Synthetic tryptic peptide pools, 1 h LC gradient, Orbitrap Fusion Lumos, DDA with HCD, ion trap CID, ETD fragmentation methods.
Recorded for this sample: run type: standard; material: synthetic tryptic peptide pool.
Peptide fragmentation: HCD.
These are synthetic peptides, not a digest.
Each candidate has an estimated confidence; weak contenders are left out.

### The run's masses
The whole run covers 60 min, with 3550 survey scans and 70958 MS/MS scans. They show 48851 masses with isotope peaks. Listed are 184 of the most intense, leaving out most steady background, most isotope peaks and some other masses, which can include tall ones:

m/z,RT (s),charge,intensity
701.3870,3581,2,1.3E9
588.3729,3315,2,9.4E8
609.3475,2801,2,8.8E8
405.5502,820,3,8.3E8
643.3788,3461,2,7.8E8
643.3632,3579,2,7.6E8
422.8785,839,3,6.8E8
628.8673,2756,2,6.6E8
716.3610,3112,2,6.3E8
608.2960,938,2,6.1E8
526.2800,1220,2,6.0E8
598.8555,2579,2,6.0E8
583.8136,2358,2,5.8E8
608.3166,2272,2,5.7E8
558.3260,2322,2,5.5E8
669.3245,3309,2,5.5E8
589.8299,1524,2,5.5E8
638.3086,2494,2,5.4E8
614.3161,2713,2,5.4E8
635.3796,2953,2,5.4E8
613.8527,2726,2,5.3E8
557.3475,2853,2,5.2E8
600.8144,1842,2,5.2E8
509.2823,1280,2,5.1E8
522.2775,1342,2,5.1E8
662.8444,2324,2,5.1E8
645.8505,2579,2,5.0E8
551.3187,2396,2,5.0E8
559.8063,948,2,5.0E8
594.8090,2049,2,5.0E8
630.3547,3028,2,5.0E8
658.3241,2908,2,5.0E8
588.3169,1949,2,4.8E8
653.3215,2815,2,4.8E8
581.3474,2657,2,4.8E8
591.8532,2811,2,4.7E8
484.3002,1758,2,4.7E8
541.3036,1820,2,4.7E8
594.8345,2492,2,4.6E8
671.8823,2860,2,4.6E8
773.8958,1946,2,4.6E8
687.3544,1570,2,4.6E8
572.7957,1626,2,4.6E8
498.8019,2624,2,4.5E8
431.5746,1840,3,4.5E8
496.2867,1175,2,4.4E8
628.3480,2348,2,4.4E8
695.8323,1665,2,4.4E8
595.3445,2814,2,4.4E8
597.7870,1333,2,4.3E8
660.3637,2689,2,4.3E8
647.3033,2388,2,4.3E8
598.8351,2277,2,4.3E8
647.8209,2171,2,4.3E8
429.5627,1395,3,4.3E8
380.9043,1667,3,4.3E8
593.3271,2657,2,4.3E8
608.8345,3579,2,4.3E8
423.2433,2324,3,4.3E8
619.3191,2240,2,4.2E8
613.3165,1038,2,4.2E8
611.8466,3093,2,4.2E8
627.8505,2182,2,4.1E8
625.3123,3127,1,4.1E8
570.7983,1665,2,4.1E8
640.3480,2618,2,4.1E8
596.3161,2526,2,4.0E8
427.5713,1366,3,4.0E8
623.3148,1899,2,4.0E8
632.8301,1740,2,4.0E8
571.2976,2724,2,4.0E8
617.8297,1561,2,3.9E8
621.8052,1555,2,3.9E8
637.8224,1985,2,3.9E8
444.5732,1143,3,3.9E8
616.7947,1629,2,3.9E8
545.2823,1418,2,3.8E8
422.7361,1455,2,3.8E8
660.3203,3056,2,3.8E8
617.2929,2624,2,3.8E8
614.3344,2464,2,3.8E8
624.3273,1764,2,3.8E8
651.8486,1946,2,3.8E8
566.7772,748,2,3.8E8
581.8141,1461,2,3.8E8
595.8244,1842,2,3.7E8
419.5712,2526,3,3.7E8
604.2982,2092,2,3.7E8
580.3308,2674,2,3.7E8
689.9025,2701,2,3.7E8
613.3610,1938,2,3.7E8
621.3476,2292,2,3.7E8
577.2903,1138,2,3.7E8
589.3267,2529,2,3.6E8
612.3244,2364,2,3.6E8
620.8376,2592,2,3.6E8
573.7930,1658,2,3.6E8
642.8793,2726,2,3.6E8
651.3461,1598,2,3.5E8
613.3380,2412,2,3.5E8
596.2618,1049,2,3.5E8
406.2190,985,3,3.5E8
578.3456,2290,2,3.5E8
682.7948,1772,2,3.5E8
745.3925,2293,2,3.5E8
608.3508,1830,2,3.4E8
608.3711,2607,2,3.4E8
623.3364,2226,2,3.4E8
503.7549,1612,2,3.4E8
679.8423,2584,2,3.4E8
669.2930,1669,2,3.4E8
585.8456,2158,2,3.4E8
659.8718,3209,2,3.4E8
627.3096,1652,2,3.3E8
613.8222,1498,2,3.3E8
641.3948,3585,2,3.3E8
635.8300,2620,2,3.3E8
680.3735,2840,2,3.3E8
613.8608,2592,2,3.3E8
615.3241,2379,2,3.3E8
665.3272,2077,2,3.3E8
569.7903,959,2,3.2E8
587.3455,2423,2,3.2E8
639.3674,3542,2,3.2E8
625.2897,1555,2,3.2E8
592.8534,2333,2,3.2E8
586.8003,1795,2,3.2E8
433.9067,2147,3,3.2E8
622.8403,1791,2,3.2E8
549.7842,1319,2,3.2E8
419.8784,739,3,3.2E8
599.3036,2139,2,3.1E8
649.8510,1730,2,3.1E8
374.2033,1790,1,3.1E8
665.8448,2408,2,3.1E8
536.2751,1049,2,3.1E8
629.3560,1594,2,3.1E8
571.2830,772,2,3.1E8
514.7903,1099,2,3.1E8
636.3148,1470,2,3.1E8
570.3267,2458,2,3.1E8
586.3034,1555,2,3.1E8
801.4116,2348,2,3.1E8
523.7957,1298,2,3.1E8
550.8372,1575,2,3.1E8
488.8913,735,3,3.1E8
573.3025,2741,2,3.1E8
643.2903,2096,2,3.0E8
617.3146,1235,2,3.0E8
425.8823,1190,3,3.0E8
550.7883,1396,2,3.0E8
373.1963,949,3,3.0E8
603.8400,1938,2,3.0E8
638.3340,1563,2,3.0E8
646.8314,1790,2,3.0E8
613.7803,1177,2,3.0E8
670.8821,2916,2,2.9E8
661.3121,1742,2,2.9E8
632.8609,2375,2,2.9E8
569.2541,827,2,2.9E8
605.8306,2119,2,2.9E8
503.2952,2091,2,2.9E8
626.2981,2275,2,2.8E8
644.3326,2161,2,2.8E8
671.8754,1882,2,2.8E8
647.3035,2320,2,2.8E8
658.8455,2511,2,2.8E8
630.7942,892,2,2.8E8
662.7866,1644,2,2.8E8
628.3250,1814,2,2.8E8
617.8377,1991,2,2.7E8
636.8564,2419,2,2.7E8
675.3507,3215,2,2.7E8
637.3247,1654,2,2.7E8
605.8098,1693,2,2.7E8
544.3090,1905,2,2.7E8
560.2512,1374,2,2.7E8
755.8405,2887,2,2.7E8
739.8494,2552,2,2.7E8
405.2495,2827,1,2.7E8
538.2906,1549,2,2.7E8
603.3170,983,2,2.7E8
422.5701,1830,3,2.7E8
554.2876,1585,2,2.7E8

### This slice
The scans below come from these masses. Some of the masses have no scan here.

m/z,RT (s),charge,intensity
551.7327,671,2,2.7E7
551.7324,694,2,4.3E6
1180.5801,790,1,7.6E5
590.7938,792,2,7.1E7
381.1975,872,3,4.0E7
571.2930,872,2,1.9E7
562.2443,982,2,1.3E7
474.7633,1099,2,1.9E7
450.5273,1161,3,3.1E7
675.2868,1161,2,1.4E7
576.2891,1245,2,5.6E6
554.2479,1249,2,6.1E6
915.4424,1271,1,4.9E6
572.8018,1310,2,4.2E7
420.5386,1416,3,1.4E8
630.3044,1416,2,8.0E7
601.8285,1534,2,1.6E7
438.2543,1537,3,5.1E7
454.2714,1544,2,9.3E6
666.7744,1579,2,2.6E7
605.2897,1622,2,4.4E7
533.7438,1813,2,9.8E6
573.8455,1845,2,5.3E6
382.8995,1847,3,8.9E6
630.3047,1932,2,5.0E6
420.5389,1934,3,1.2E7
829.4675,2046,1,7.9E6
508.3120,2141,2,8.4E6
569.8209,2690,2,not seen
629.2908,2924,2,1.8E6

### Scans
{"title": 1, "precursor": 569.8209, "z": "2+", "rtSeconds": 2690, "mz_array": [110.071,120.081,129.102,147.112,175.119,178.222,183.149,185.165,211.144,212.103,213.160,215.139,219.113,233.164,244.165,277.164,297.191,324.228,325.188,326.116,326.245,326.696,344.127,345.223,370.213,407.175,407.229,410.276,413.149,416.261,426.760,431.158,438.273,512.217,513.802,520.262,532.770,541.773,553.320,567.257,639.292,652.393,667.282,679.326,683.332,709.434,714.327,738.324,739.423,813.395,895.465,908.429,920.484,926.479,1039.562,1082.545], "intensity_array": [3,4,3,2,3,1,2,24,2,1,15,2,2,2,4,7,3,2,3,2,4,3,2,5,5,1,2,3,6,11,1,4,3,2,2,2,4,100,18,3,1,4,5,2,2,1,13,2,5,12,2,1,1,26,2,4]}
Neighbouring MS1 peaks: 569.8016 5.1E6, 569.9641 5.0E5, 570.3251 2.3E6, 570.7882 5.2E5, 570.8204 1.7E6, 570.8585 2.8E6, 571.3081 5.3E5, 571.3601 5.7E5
Possible identities: {"VILVFC[Carbamidomethyl]YPK": 0.99}
Peak annotations:
120.081,immonium F
129.102,y1-18
147.112,y1
185.165,a2
213.160,b2
244.165,y2
326.245,b3
407.175,VFC[Carbamidomethyl] internal
407.229,y3
520.262,LVFC[Carbamidomethyl] internal
567.257,y4
714.327,y5
813.395,y6
926.479,y7
1039.562,y8

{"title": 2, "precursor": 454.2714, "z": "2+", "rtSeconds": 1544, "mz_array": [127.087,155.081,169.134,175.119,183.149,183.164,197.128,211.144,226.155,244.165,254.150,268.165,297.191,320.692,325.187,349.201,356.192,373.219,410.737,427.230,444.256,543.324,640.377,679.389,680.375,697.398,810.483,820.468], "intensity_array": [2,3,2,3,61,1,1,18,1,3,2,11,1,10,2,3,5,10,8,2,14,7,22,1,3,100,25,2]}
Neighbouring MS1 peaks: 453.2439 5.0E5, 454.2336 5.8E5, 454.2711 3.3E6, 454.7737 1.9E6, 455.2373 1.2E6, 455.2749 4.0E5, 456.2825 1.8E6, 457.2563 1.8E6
Possible identities: {"PLGPVAPTR": 0.99}
Peak annotations:
127.087,GP-28 internal
155.081,GP internal
169.134,PV-28 internal
175.119,y1
183.149,a2
197.128,PV internal
211.144,b2
254.150,GPV internal
268.165,b3
320.692,y6^2+
325.187,GPVA internal
349.201,y7^2+
356.192,y3-17
373.219,y3
427.230,y4-17
444.256,y4
543.324,y5
640.377,y6
679.389,y7-18
680.375,y7-17
697.398,y7
810.483,y8

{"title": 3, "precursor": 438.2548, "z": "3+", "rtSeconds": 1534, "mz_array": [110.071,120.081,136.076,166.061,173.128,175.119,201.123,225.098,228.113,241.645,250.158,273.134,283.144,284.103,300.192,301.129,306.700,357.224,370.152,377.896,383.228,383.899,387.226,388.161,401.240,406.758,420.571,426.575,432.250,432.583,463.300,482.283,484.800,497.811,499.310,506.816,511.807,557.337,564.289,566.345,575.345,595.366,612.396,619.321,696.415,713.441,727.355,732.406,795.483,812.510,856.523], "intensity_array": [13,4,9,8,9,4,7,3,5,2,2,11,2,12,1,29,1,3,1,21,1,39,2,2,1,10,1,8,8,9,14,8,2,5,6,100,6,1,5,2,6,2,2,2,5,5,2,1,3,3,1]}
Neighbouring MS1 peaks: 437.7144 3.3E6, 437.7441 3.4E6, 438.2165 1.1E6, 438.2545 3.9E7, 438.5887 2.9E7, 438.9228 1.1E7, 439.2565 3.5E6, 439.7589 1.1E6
Possible identities: {"YHSIVTLPRAR": 0.99}
Peak annotations:
110.071,immonium H
136.076,immonium Y
173.128,SI-28 internal
175.119,y1
201.123,SI internal
225.098,HS internal
241.645,y4-17^2+
250.158,y4^2+
273.134,a2
300.192,SIV internal
301.129,b2
306.700,y5^2+
357.224,y6^2+
370.152,b3-18
383.899,y10^3+
388.161,b3
401.240,SIVT internal
406.758,y7^2+
432.250,prec-18^3+
432.583,prec-17^3+
463.300,y8^2+
482.283,y4-17
497.811,y9-18^2+
499.310,y4
506.816,y9^2+
566.345,y10-18^2+
575.345,y10^2+
595.366,y5-17
612.396,y5
696.415,y6-17
713.441,y6
795.483,y7-17
812.510,y7

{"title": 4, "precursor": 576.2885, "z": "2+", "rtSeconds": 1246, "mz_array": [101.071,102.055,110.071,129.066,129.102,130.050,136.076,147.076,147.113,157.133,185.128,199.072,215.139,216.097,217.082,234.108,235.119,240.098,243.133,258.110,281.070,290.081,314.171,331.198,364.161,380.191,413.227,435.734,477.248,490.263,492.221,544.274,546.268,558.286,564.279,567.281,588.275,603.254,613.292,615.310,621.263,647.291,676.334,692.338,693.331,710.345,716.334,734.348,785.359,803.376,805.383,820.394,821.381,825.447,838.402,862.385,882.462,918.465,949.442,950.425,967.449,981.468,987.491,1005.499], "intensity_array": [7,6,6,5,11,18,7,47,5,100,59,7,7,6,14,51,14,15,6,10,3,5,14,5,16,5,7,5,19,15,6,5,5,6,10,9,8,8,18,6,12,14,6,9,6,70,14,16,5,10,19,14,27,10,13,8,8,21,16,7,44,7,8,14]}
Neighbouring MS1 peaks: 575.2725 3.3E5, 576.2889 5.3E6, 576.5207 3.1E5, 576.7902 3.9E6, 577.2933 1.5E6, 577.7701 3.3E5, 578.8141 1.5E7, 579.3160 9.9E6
Possible identities: {"ALEQPHEISQ": 0.99}
Peak annotations:
101.071,immonium Q
102.055,immonium E
110.071,immonium H
129.066,y1-18
130.050,y1-17
147.076,y1
157.133,a2
185.128,b2
215.139,LE-28 internal
216.097,y2-18
217.082,y2-17
234.108,y2
235.119,PH internal
240.098,EQ-18 internal
243.133,LE internal
258.110,EQ internal
314.171,b3
364.161,PHE internal
380.191,HEI internal
477.248,PHEI internal
492.221,EQPH internal
564.279,PHEIS internal
567.281,prec-18^2+
613.292,y5
676.334,b6
692.338,y6-18
693.331,y6-18 13C
710.345,y6
805.383,b7
820.394,y7-18
821.381,y7-17
838.402,y7
918.465,b8
949.442,y8-18
950.425,y8-17
967.449,y8
987.491,b9-18
1005.499,b9

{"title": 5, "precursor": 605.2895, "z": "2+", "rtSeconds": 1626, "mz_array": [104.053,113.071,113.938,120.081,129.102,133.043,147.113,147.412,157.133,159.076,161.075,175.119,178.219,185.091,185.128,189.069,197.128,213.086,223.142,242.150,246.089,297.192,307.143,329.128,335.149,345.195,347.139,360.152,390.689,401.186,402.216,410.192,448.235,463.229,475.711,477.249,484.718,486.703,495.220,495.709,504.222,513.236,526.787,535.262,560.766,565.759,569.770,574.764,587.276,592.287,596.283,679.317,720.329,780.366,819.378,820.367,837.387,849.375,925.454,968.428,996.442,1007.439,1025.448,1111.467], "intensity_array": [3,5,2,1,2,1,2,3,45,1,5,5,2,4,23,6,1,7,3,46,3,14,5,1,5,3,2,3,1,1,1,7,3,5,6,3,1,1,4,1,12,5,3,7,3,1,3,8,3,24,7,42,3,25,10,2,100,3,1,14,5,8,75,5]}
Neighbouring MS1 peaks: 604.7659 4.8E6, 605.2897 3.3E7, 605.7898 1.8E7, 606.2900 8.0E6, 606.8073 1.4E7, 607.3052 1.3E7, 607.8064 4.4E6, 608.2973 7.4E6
Possible identities: {"ALGMGTSGSLC[Carbamidomethyl]R": 0.99}
Peak annotations:
104.053,immonium M
133.043,immonium C(cam)
157.133,a2
159.076,GT internal
161.075,GM-28 internal
175.119,y1
185.128,b2
189.069,GM internal
242.150,b3
246.089,GMG internal
335.149,y2
347.139,GMGT internal
390.689,y7^2+
410.192,y8-18^2+
448.235,y3
475.711,y9-18^2+
484.718,y9^2+
504.222,y10-18^2+
535.262,y4
560.766,y11-18^2+
569.770,y11^2+
592.287,y5
596.283,prec-18^2+
679.317,y6
780.366,y7
819.378,y8-18
820.367,y8-17
837.387,y8
968.428,y9
1007.439,y10-18
1025.448,y10

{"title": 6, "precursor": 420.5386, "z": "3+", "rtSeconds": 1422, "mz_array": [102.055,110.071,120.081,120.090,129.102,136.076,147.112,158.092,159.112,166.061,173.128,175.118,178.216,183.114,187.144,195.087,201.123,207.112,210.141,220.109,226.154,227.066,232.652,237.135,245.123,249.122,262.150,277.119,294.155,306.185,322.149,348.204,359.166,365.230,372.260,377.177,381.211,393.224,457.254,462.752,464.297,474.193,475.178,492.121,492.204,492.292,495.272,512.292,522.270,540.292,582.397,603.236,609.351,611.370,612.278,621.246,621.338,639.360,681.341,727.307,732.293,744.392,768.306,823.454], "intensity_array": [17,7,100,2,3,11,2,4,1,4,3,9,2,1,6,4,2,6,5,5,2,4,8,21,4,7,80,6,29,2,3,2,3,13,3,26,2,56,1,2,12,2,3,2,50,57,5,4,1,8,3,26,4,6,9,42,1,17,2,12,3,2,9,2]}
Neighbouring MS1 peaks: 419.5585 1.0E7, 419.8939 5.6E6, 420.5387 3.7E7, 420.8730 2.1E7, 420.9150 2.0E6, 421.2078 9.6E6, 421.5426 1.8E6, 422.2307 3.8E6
Possible identities: {"VHGVVFEDDSR": 0.99}
Peak annotations:
102.055,immonium E
110.071,immonium H
120.081,immonium F
158.092,y1-17
175.118,y1
195.087,HG internal
237.135,b2
245.123,y2-17
249.122,FE-28 internal
262.150,y2
277.119,FE internal
294.155,b3
359.166,y3-18
365.230,a4
377.177,y3
393.224,b4
464.297,a5
474.193,y4-18
475.178,y4-17
492.204,y4
492.292,b5
603.236,y5-18
611.370,a6
621.246,y5
639.360,b6

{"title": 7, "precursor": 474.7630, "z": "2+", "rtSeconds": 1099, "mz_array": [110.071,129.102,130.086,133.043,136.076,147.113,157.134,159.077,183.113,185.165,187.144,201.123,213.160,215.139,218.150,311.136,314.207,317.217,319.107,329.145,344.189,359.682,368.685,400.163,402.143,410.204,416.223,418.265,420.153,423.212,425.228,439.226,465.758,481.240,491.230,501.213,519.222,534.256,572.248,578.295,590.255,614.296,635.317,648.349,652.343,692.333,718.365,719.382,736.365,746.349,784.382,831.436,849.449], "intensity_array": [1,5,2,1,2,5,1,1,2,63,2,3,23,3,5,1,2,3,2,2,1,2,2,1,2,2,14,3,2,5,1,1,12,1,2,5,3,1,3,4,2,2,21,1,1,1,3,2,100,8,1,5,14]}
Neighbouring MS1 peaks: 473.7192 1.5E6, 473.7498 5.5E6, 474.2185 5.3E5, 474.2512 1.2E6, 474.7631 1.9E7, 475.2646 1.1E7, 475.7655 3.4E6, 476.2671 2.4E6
Possible identities: {"VLTGC[Carbamidomethyl]TVAK": 0.99}
Peak annotations:
129.102,y1-18
130.086,y1-17
133.043,immonium C(cam)
147.113,y1
159.077,TG internal
185.165,a2
187.144,LT-28 internal
201.123,y2-17
213.160,b2
215.139,LT internal
218.150,y2
314.207,b3
317.217,y3
319.107,TGC[Carbamidomethyl] internal
359.682,y7-18^2+
368.685,y7^2+
416.223,y8-18^2+
418.265,y4
420.153,TGC[Carbamidomethyl]T internal
425.228,y8^2+
465.758,prec-18^2+
578.295,y5
614.296,b6-18
635.317,y6
736.365,y7
831.436,y8-18
849.449,y8

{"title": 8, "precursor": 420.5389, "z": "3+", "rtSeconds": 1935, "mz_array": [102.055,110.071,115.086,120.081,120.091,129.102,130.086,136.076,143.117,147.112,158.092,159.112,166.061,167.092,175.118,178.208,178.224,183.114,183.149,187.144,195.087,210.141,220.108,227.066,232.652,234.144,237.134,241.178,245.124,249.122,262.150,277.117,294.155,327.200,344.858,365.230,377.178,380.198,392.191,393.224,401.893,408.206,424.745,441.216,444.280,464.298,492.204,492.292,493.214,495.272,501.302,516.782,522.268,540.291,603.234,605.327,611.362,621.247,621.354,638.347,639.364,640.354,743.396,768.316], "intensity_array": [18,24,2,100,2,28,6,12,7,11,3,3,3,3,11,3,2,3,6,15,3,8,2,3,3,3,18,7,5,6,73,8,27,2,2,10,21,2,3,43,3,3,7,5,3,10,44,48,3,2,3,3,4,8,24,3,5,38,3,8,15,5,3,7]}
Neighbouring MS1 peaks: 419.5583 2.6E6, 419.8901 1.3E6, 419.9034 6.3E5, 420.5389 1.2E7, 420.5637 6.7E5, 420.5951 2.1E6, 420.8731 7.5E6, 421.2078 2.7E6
Same precursor as scan 6, but 9 min later. Shared peaks include scan 6's b4, b5, b6, y1, y2, y3, y4 and y5.
Possible identities: {"VHGVVFEDDSR": 0.99}
Peak annotations:
102.055,immonium E
110.071,immonium H
120.081,immonium F
158.092,y1-17
167.092,HG-28 internal
175.118,y1
195.087,HG internal
237.134,b2
245.124,y2-17
249.122,FE-28 internal
262.150,y2
277.117,FE internal
294.155,b3
365.230,a4
377.178,y3
393.224,b4
464.298,a5
492.204,y4
492.292,b5
493.214,y4 13C
603.234,y5-18
611.362,a6
621.247,y5
621.354,b6-18
639.364,b6
768.316,y6

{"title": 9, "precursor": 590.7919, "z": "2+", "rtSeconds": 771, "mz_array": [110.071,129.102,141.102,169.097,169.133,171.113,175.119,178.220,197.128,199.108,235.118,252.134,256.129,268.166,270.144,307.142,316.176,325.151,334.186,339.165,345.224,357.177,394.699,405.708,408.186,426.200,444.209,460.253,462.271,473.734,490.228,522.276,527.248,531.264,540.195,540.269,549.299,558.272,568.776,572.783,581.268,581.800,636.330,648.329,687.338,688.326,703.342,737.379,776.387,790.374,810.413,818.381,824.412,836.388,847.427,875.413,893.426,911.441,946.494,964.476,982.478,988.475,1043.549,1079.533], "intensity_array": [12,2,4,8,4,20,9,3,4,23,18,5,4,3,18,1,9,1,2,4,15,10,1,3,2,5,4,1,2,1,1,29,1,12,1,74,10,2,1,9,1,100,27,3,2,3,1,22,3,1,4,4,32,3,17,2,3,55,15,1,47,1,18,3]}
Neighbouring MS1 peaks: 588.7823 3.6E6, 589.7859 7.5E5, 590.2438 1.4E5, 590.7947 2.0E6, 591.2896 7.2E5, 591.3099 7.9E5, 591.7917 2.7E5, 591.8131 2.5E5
Possible identities: {"TPASSTSSSSIR": 0.99}
Peak annotations:
141.102,PA-28 internal
169.097,PA internal
171.113,a2
175.119,y1
199.108,b2
252.134,b3-18
256.129,PAS internal
270.144,b3
339.165,b4-18
357.177,b4
426.200,b5-18
444.209,b5
462.271,y4
527.248,b6-18
531.264,y11-18^2+
540.269,y11^2+
549.299,y5
636.330,y6
737.379,y7
824.412,y8
893.426,y9-18
911.441,y9
964.476,y10-18
982.478,y10
1079.533,y11

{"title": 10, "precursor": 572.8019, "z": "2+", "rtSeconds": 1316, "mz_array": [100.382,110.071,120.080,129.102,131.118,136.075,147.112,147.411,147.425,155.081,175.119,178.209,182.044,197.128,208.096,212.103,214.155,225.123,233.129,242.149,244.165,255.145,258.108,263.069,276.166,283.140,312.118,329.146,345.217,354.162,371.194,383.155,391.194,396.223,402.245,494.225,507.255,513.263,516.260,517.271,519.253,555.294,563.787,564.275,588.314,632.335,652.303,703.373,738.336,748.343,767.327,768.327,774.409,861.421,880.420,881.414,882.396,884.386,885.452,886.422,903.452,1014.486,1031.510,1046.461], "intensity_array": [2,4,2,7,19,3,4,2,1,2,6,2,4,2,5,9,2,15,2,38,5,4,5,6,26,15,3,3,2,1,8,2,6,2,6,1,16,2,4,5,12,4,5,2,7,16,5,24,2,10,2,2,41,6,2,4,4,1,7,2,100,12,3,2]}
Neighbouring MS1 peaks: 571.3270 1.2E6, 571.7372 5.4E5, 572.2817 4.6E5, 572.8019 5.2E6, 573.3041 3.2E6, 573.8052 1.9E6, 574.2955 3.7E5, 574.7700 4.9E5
Possible identities: {"LQEAALQDTR": 0.99}
Peak annotations:
175.119,y1
214.155,a2
225.123,b2-17
242.149,b2
258.108,QE internal
276.166,y2
329.146,QEA internal
354.162,b3-17
371.194,b3
391.194,y3
507.255,y9-18^2+
513.263,b5
516.260,y9^2+
519.253,y4
632.335,y5
703.373,y6
774.409,y7
886.422,y8-17
903.452,y8
1014.486,y9-17
1031.510,y9

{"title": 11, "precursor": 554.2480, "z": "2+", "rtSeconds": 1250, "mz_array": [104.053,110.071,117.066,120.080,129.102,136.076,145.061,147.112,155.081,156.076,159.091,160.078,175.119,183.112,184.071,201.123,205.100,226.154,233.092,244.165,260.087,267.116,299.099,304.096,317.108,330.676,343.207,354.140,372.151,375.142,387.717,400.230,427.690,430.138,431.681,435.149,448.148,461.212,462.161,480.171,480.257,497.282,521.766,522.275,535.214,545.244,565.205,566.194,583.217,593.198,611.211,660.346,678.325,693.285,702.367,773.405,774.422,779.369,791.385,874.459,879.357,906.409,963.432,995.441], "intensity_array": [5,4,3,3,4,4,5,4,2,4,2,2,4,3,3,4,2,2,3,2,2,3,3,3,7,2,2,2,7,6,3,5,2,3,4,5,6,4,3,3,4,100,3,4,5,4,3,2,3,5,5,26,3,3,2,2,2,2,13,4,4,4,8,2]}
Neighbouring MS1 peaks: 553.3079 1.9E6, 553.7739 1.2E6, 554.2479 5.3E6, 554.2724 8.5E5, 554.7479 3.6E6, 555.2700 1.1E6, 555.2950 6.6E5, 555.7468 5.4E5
Possible identities: {"GSGDMYPGPAR": 0.99}
Peak annotations:
104.053,immonium M
117.066,a2
136.076,immonium Y
145.061,b2
155.081,PG internal
175.119,y1
184.071,b3-18
260.087,SGD internal
299.099,b4-18
304.096,GDM internal
317.108,b4
330.676,y6^2+
343.207,y3
400.230,y4
430.138,b5-18
448.148,b5
480.257,y5-17
497.282,y5
545.244,prec-18^2+
583.217,a6
593.198,b6-18
611.211,b6
660.346,y6
791.385,y7
906.409,y8
963.432,y9

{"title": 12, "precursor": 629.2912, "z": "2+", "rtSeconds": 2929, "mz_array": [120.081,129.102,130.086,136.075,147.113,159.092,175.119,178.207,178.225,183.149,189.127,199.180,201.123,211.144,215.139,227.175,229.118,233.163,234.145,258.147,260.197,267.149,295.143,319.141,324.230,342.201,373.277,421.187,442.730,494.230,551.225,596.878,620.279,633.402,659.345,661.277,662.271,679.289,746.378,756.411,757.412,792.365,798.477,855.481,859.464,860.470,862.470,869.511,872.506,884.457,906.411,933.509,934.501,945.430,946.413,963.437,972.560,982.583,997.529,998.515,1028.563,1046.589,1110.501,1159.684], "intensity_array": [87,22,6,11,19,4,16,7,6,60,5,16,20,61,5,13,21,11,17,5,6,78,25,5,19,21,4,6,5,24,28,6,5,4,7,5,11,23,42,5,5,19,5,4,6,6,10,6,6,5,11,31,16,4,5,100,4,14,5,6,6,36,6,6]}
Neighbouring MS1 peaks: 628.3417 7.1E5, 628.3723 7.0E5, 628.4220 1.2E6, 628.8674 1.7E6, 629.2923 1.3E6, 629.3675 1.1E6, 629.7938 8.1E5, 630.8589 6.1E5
Possible identities: {"FFGNLQSDDSK": 0.99}
Peak annotations:
120.081,immonium F
129.102,y1-18
130.086,y1-17
147.113,y1
234.145,y2
267.149,a2
295.143,b2
319.141,FGN internal
551.225,y5
620.279,prec-18^2+
661.277,y6-18
662.271,y6-17
679.289,y6
792.365,y7
906.411,y8
945.430,y9-18
946.413,y9-17
963.437,y9
1110.501,y10

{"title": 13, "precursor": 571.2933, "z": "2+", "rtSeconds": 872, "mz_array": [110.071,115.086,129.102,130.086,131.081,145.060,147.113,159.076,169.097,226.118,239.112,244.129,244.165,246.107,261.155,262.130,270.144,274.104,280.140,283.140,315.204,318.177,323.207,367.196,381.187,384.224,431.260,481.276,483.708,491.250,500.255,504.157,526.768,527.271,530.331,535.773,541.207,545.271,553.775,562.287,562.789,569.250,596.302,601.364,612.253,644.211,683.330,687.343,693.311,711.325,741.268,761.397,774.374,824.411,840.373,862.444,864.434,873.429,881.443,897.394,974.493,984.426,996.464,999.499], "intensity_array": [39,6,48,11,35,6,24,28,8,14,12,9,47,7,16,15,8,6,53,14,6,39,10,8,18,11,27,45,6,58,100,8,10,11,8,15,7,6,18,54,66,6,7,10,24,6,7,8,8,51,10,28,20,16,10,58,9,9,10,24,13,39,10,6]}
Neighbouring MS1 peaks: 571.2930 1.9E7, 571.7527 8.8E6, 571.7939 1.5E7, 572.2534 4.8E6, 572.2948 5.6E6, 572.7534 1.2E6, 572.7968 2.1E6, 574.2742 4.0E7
Possible identities: {"AAHTC[Carbamidomethyl]AVLGNK": 0.99}
Peak annotations:
110.071,immonium H
115.086,a2
129.102,y1-18
130.086,y1-17
147.113,y1
239.112,HT internal
244.129,y2-17
261.155,y2
262.130,b3-18
280.140,b3
318.177,y3
381.187,b4
384.224,VLGN internal
431.260,y4
491.250,y9-18^2+
500.255,y9^2+
526.768,y10-18^2+
527.271,y10-18^2+ 13C
530.331,y5
535.773,y10^2+
562.287,prec-18^2+
562.789,prec-18^2+ 13C
601.364,y6
612.253,b6
683.330,a7
693.311,b7-18
711.325,b7
761.397,y7
824.411,b8
862.444,y8
999.499,y9

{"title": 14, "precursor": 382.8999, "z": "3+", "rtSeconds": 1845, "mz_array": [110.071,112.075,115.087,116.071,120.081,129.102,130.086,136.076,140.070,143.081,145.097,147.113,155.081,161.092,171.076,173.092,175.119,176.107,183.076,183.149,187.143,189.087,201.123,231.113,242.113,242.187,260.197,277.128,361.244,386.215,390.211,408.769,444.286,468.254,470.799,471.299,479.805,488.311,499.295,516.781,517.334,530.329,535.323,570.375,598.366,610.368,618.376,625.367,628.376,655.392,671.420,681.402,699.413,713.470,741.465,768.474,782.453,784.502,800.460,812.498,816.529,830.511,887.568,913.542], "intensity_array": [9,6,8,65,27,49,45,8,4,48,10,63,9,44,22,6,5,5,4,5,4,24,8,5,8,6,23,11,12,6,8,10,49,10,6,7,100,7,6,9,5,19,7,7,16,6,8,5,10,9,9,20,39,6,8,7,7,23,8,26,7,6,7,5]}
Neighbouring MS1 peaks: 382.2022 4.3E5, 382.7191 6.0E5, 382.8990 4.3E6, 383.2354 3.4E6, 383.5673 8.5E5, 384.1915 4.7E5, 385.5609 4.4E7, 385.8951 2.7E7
Possible identities: {"STAASRLVTLK": 0.99}
Peak annotations:
115.087,AA-28 internal
129.102,y1-18
130.086,y1-17
143.081,AA internal
145.097,TA-28 internal
147.113,y1
155.081,TA-18 internal
161.092,a2
171.076,b2-18
173.092,TA internal
189.087,b2
201.123,VT internal
242.113,b3-18
242.187,y2-18
260.197,y2
361.244,y3
386.215,AASR internal
408.769,y7^2+
444.286,y8^2+
470.799,y9-18^2+
471.299,y9-18^2+ 13C
479.805,y9^2+
530.329,y10^2+
816.529,y7
887.568,y8

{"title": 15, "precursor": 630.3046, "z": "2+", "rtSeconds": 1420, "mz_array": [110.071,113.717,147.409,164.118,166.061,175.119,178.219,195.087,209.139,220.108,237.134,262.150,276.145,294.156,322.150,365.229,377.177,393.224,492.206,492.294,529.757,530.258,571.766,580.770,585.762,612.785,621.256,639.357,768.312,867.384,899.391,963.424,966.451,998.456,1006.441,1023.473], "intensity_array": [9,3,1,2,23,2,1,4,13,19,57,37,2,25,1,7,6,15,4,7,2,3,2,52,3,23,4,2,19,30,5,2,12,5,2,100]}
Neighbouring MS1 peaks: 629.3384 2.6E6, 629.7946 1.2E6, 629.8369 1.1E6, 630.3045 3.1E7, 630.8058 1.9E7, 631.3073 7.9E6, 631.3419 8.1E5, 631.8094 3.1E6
Same neutral mass as scan 8, at another charge, but 9 min earlier. Recurring here: scan 8's b4, b5, b6, y1, y2, y3, y4 and y6.
Possible identities: {"VHGVVFEDDSR": 0.99}
Peak annotations:
110.071,immonium H
175.119,y1
195.087,HG internal
209.139,a2
237.134,b2
262.150,y2
276.145,b3-18
294.156,b3
365.229,a4
377.177,y3
393.224,b4
492.206,y4
492.294,b5
571.766,y10-18^2+
580.770,y10^2+
639.357,b6
768.312,y6
867.384,y7
966.451,y8
998.456,b9
1006.441,y9-17
1023.473,y9

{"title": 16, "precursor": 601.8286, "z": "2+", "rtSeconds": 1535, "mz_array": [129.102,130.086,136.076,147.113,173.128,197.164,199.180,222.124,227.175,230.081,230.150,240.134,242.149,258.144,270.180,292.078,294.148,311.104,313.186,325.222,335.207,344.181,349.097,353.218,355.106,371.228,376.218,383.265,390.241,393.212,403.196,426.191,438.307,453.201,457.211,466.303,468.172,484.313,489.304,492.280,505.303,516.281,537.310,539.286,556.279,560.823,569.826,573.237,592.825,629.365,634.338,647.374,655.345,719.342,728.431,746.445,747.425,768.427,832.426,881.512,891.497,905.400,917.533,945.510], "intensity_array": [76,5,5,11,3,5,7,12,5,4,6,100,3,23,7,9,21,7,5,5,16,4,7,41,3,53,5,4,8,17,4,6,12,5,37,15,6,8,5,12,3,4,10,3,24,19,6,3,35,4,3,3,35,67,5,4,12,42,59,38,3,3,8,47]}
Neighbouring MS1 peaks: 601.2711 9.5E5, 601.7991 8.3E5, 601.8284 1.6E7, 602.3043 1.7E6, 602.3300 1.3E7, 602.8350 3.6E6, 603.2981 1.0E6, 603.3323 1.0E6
Possible identities: {"EKIIYVYM[Oxidation]K": 0.99}
Peak annotations:
129.102,y1-18
130.086,y1-17
136.076,immonium Y
147.113,y1
199.180,II-28 internal
227.175,II internal
230.150,a2
240.134,b2-18
258.144,b2
294.148,y2
311.104,YM[Oxidation] internal
353.218,b3-18
371.228,b3
376.218,IYV internal
390.241,IIY internal
393.212,y3-64
457.211,y3
466.303,b4-18
484.313,b4
489.304,IIYV internal
492.280,y4-64
505.303,y8-64^2+
537.310,y8^2+
539.286,IYVY internal
556.279,y4
569.826,prec-64^2+
573.237,YVYM[Oxidation] internal
592.825,prec-18^2+
629.365,b5-18
647.374,b5
655.345,y5-64
719.342,y5
728.431,b6-18
746.445,b6
768.427,y6-64
832.426,y6
881.512,y7-64
891.497,b7-18
945.510,y7

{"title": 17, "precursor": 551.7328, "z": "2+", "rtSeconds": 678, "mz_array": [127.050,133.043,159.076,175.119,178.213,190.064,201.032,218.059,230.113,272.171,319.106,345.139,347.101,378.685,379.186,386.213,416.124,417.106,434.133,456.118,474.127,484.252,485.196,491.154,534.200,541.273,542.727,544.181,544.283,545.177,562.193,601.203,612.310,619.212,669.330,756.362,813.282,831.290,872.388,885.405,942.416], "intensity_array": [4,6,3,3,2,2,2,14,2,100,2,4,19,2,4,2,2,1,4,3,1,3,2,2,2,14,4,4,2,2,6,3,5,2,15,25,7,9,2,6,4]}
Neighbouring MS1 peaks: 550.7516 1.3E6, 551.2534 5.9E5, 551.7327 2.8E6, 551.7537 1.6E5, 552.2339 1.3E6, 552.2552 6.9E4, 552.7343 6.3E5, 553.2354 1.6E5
Possible identities: {"C[Carbamidomethyl]GESGAGPDPR": 0.99}
Peak annotations:
133.043,a1
175.119,y1
190.064,a2
218.059,b2
272.171,y2
319.106,a3
345.139,ESGA internal
347.101,b3
378.685,y8^2+
416.124,b4-18
434.133,b4
484.252,y4
491.154,b5
534.200,a6
541.273,y5
542.727,prec-18^2+
544.181,b6-18
545.177,b6-18 13C
562.193,b6
601.203,b7-18
612.310,y6
619.212,b7
669.330,y7
756.362,y8
813.282,b9-18
831.290,b9
885.405,y9

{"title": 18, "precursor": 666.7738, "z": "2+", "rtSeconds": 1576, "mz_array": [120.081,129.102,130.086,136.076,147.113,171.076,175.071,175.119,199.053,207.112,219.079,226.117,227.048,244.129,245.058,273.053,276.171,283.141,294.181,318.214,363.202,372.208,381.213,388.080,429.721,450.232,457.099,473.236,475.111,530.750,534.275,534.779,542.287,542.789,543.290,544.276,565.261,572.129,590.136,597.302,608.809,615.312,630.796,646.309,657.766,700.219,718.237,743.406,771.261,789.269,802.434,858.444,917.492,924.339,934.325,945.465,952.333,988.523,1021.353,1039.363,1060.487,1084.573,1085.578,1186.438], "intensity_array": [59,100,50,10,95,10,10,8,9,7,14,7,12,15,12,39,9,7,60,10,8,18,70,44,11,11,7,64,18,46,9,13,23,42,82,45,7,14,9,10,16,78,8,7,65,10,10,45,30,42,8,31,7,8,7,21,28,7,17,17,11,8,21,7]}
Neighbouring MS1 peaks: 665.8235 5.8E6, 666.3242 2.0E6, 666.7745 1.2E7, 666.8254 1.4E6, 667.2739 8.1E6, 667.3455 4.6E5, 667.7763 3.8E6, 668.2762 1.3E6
Possible identities: {"C[Pyro-carbamidomethyl]EDSDKAYSFK": 0.75}
Peak annotations:
120.081,immonium F
129.102,y1-18
130.086,y1-17
136.076,immonium Y
147.113,y1
244.129,DK internal
245.058,a2
273.053,b2
276.171,y2-18
294.181,y2
363.202,y3-18
372.208,y6^2+
381.213,y3
388.080,b3
429.721,y7^2+
450.232,KAYS internal
457.099,b4-18
473.236,y8^2+
475.111,b4
530.750,y9^2+
544.276,y4
572.129,b5-18
590.136,b5
597.302,y5-18
615.312,y5
657.766,prec-18^2+
700.219,b6-18
718.237,b6
743.406,y6
771.261,b7-18
789.269,b7
924.339,a8
934.325,b8-18
945.465,y8
952.333,b8
1021.353,b9-18
1039.363,b9
1060.487,y9
1186.438,b10

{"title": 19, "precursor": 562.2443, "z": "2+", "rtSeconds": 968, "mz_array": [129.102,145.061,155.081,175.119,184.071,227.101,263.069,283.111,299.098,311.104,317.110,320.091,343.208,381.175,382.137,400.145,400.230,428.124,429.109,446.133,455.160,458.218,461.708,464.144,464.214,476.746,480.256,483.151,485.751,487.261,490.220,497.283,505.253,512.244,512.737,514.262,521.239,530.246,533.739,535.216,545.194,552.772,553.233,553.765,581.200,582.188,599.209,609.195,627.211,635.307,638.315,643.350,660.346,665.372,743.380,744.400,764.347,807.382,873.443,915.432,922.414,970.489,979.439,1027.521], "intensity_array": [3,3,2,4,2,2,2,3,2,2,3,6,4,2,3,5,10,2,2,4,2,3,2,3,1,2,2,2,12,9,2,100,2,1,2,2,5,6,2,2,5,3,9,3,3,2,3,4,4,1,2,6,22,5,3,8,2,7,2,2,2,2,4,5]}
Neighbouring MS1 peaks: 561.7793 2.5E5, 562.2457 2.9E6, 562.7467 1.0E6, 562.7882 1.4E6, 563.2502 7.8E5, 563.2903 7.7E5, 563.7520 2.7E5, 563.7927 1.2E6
Relative to scan 11, the neutral mass is about 15.99 Da heavier. The peaks in common include that scan's b2, b4, y1, y3, y4, y5 and y6. Moved by the same mass: scan 11's b5 to 464.144, b6 to 627.211, y7 to 807.382, y8 to 922.414, y9 to 979.439.
Possible identities: {"GSGDM[Oxidation]YPGPAR": 0.99}
Peak annotations:
145.061,b2
155.081,PG internal
175.119,y1
184.071,b3-18
263.069,DM[Oxidation] internal
283.111,M[Oxidation]Y-28 internal
299.098,b4-18
311.104,M[Oxidation]Y internal
317.110,b4
320.091,GDM[Oxidation] internal
343.208,y3
400.145,b5-64
400.230,y4
446.133,b5-18
458.218,y9-64^2+
461.708,y8^2+
464.144,b5
480.256,y5-17
483.151,GDM[Oxidation]Y internal
490.220,y9^2+
497.283,y5
530.246,prec-64^2+
533.739,y10^2+
553.233,prec-18^2+
599.209,a6
609.195,b6-18
627.211,b6
660.346,y6
743.380,y7-64
807.382,y7
915.432,y9-64
922.414,y8
979.439,y9

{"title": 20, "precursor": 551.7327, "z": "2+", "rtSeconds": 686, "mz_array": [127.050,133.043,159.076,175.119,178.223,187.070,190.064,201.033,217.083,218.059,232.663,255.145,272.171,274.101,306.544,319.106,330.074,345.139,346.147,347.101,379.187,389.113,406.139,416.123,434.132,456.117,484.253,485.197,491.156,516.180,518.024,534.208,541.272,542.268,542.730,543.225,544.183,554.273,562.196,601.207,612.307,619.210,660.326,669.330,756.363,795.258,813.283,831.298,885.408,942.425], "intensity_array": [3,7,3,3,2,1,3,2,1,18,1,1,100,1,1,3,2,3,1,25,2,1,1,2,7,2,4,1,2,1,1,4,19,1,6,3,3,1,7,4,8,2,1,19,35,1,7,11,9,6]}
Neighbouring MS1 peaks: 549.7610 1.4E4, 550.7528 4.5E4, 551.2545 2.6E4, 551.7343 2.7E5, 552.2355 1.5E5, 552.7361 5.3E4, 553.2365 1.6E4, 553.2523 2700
The same precursor as scan 17 and at about the same time. The peaks in common include that scan's y1, y2, y4, y5, y6, y7, y8 and y9.
Possible identities: {"C[Carbamidomethyl]GESGAGPDPR": 0.99}
Peak annotations:
133.043,a1
159.076,GE-28 internal
175.119,y1
187.070,GE internal
190.064,a2
217.083,ES internal
218.059,b2
255.145,y2-17
272.171,y2
274.101,GES internal
319.106,a3
345.139,ESGA internal
346.147,ESGA internal 13C
347.101,b3
406.139,a4
416.123,b4-18
434.132,b4
484.253,y4
491.156,b5
541.272,y5
542.268,y5 13C
542.730,prec-18^2+
543.225,prec-17^2+
544.183,b6-18
562.196,b6
601.207,b7-18
612.307,y6
619.210,b7
669.330,y7
756.363,y8
813.283,b9-18
831.298,b9
885.408,y9
942.425,y10

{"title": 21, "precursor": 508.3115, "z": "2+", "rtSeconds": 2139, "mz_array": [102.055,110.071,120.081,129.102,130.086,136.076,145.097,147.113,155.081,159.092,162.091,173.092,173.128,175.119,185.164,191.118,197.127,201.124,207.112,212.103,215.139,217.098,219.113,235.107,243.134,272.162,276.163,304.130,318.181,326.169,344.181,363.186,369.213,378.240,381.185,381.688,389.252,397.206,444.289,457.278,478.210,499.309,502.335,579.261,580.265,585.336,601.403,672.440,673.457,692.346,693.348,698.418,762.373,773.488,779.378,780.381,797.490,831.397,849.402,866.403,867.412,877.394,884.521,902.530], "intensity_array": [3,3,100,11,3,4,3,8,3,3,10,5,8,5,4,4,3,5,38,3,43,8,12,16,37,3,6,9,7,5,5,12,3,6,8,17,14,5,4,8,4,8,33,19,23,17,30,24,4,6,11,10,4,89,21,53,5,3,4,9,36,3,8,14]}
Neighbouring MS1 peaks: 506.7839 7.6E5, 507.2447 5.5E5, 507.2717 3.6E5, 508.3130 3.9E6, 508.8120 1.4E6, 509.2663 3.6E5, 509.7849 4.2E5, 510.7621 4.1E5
Possible identities: {"LETAVLLTR": 0.99}
Peak annotations:
102.055,immonium E
175.119,y1
215.139,a2
243.134,b2
272.162,TAV internal
276.163,y2
326.169,b3-18
344.181,b3
378.240,y7-18^2+
389.252,y3
397.206,b4-18
499.309,prec-18^2+
502.335,y4
601.403,y5
672.440,y6
773.488,y7
884.521,y8-18
902.530,y8

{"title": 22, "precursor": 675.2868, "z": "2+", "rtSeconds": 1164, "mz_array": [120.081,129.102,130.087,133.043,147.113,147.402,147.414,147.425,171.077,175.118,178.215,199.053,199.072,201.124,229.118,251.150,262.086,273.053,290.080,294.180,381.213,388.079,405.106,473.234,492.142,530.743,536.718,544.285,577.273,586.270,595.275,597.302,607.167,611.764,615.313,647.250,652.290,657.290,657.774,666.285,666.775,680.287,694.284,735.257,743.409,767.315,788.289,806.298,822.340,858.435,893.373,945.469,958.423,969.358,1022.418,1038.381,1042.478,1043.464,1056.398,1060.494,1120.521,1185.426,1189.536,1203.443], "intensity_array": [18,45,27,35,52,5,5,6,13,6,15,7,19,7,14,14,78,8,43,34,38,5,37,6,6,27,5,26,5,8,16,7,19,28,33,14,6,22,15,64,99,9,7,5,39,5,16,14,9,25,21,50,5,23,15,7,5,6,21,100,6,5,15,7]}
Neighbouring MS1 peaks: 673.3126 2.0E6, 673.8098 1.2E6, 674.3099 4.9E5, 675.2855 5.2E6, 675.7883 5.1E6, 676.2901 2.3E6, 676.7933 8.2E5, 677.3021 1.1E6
Possible identities: {"C[Carbamidomethyl]EDSDKAYSFK": 0.99}
Peak annotations:
120.081,immonium F
129.102,y1-18
130.087,y1-17
133.043,a1
147.113,y1
262.086,a2
290.080,b2
294.180,y2
381.213,y3
405.106,b3
473.234,y8^2+
492.142,b4
530.743,y9^2+
544.285,y4
586.270,y10-18^2+
595.275,y10^2+
597.302,y5-18
607.167,b5
615.313,y5
666.285,prec-18^2+
666.775,prec-17^2+
735.257,b6
743.409,y6
788.289,b7-18
806.298,b7
858.435,y7
945.469,y8
969.358,b8
1038.381,b9-18
1042.478,y9-18
1043.464,y9-17
1056.398,b9
1060.494,y9
1189.536,y10
1203.443,b10

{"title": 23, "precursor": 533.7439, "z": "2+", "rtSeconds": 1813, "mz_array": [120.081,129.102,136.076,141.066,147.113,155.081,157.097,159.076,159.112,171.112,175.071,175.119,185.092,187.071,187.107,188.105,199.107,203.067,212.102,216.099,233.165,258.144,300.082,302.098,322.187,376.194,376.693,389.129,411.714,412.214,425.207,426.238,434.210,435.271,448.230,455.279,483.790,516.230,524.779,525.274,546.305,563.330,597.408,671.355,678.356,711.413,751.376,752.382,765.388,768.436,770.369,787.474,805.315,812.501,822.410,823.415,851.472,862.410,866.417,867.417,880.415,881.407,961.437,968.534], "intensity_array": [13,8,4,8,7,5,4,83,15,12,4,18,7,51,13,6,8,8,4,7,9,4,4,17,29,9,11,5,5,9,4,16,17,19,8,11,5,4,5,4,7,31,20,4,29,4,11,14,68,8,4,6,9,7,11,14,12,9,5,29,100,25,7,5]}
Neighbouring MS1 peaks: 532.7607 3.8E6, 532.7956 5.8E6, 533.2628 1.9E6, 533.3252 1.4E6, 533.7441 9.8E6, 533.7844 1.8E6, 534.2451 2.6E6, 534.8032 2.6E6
Possible identities: {"DADSDQLFR": 0.99}
Peak annotations:
120.081,immonium F
159.076,a2
175.071,DS-28 internal
175.119,y1
187.071,b2
203.067,DS internal
302.098,b3
322.187,y2
389.129,b4
435.271,y3
546.305,y4-17
563.330,y4
678.356,y5
765.388,y6
862.410,y7-18
880.415,y7
881.407,y7 13C

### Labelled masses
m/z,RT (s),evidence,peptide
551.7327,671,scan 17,C[Carbamidomethyl]GESGAGPDPR
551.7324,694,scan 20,C[Carbamidomethyl]GESGAGPDPR
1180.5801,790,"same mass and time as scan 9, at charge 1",TPASSTSSSSIR
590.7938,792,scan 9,TPASSTSSSSIR
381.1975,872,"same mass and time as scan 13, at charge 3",AAHTC[Carbamidomethyl]AVLGNK
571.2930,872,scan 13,AAHTC[Carbamidomethyl]AVLGNK
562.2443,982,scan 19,GSGDM[Oxidation]YPGPAR
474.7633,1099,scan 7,VLTGC[Carbamidomethyl]TVAK
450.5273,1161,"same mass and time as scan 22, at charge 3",C[Carbamidomethyl]EDSDKAYSFK
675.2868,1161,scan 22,C[Carbamidomethyl]EDSDKAYSFK
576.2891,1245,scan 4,ALEQPHEISQ
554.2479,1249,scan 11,GSGDMYPGPAR
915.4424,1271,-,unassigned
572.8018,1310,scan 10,LQEAALQDTR
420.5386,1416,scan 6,VHGVVFEDDSR
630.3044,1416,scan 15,VHGVVFEDDSR
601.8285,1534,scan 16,EKIIYVYM[Oxidation]K
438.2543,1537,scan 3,YHSIVTLPRAR
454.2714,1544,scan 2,PLGPVAPTR
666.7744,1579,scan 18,C[Pyro-carbamidomethyl]EDSDKAYSFK (uncertain)
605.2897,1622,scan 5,ALGMGTSGSLC[Carbamidomethyl]R
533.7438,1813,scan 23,DADSDQLFR
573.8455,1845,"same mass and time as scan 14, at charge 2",STAASRLVTLK
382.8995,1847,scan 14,STAASRLVTLK
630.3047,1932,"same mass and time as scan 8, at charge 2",VHGVVFEDDSR
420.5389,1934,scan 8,VHGVVFEDDSR
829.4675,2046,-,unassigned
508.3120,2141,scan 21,LETAVLLTR
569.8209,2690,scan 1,VILVFC[Carbamidomethyl]YPK
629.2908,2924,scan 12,FFGNLQSDDSK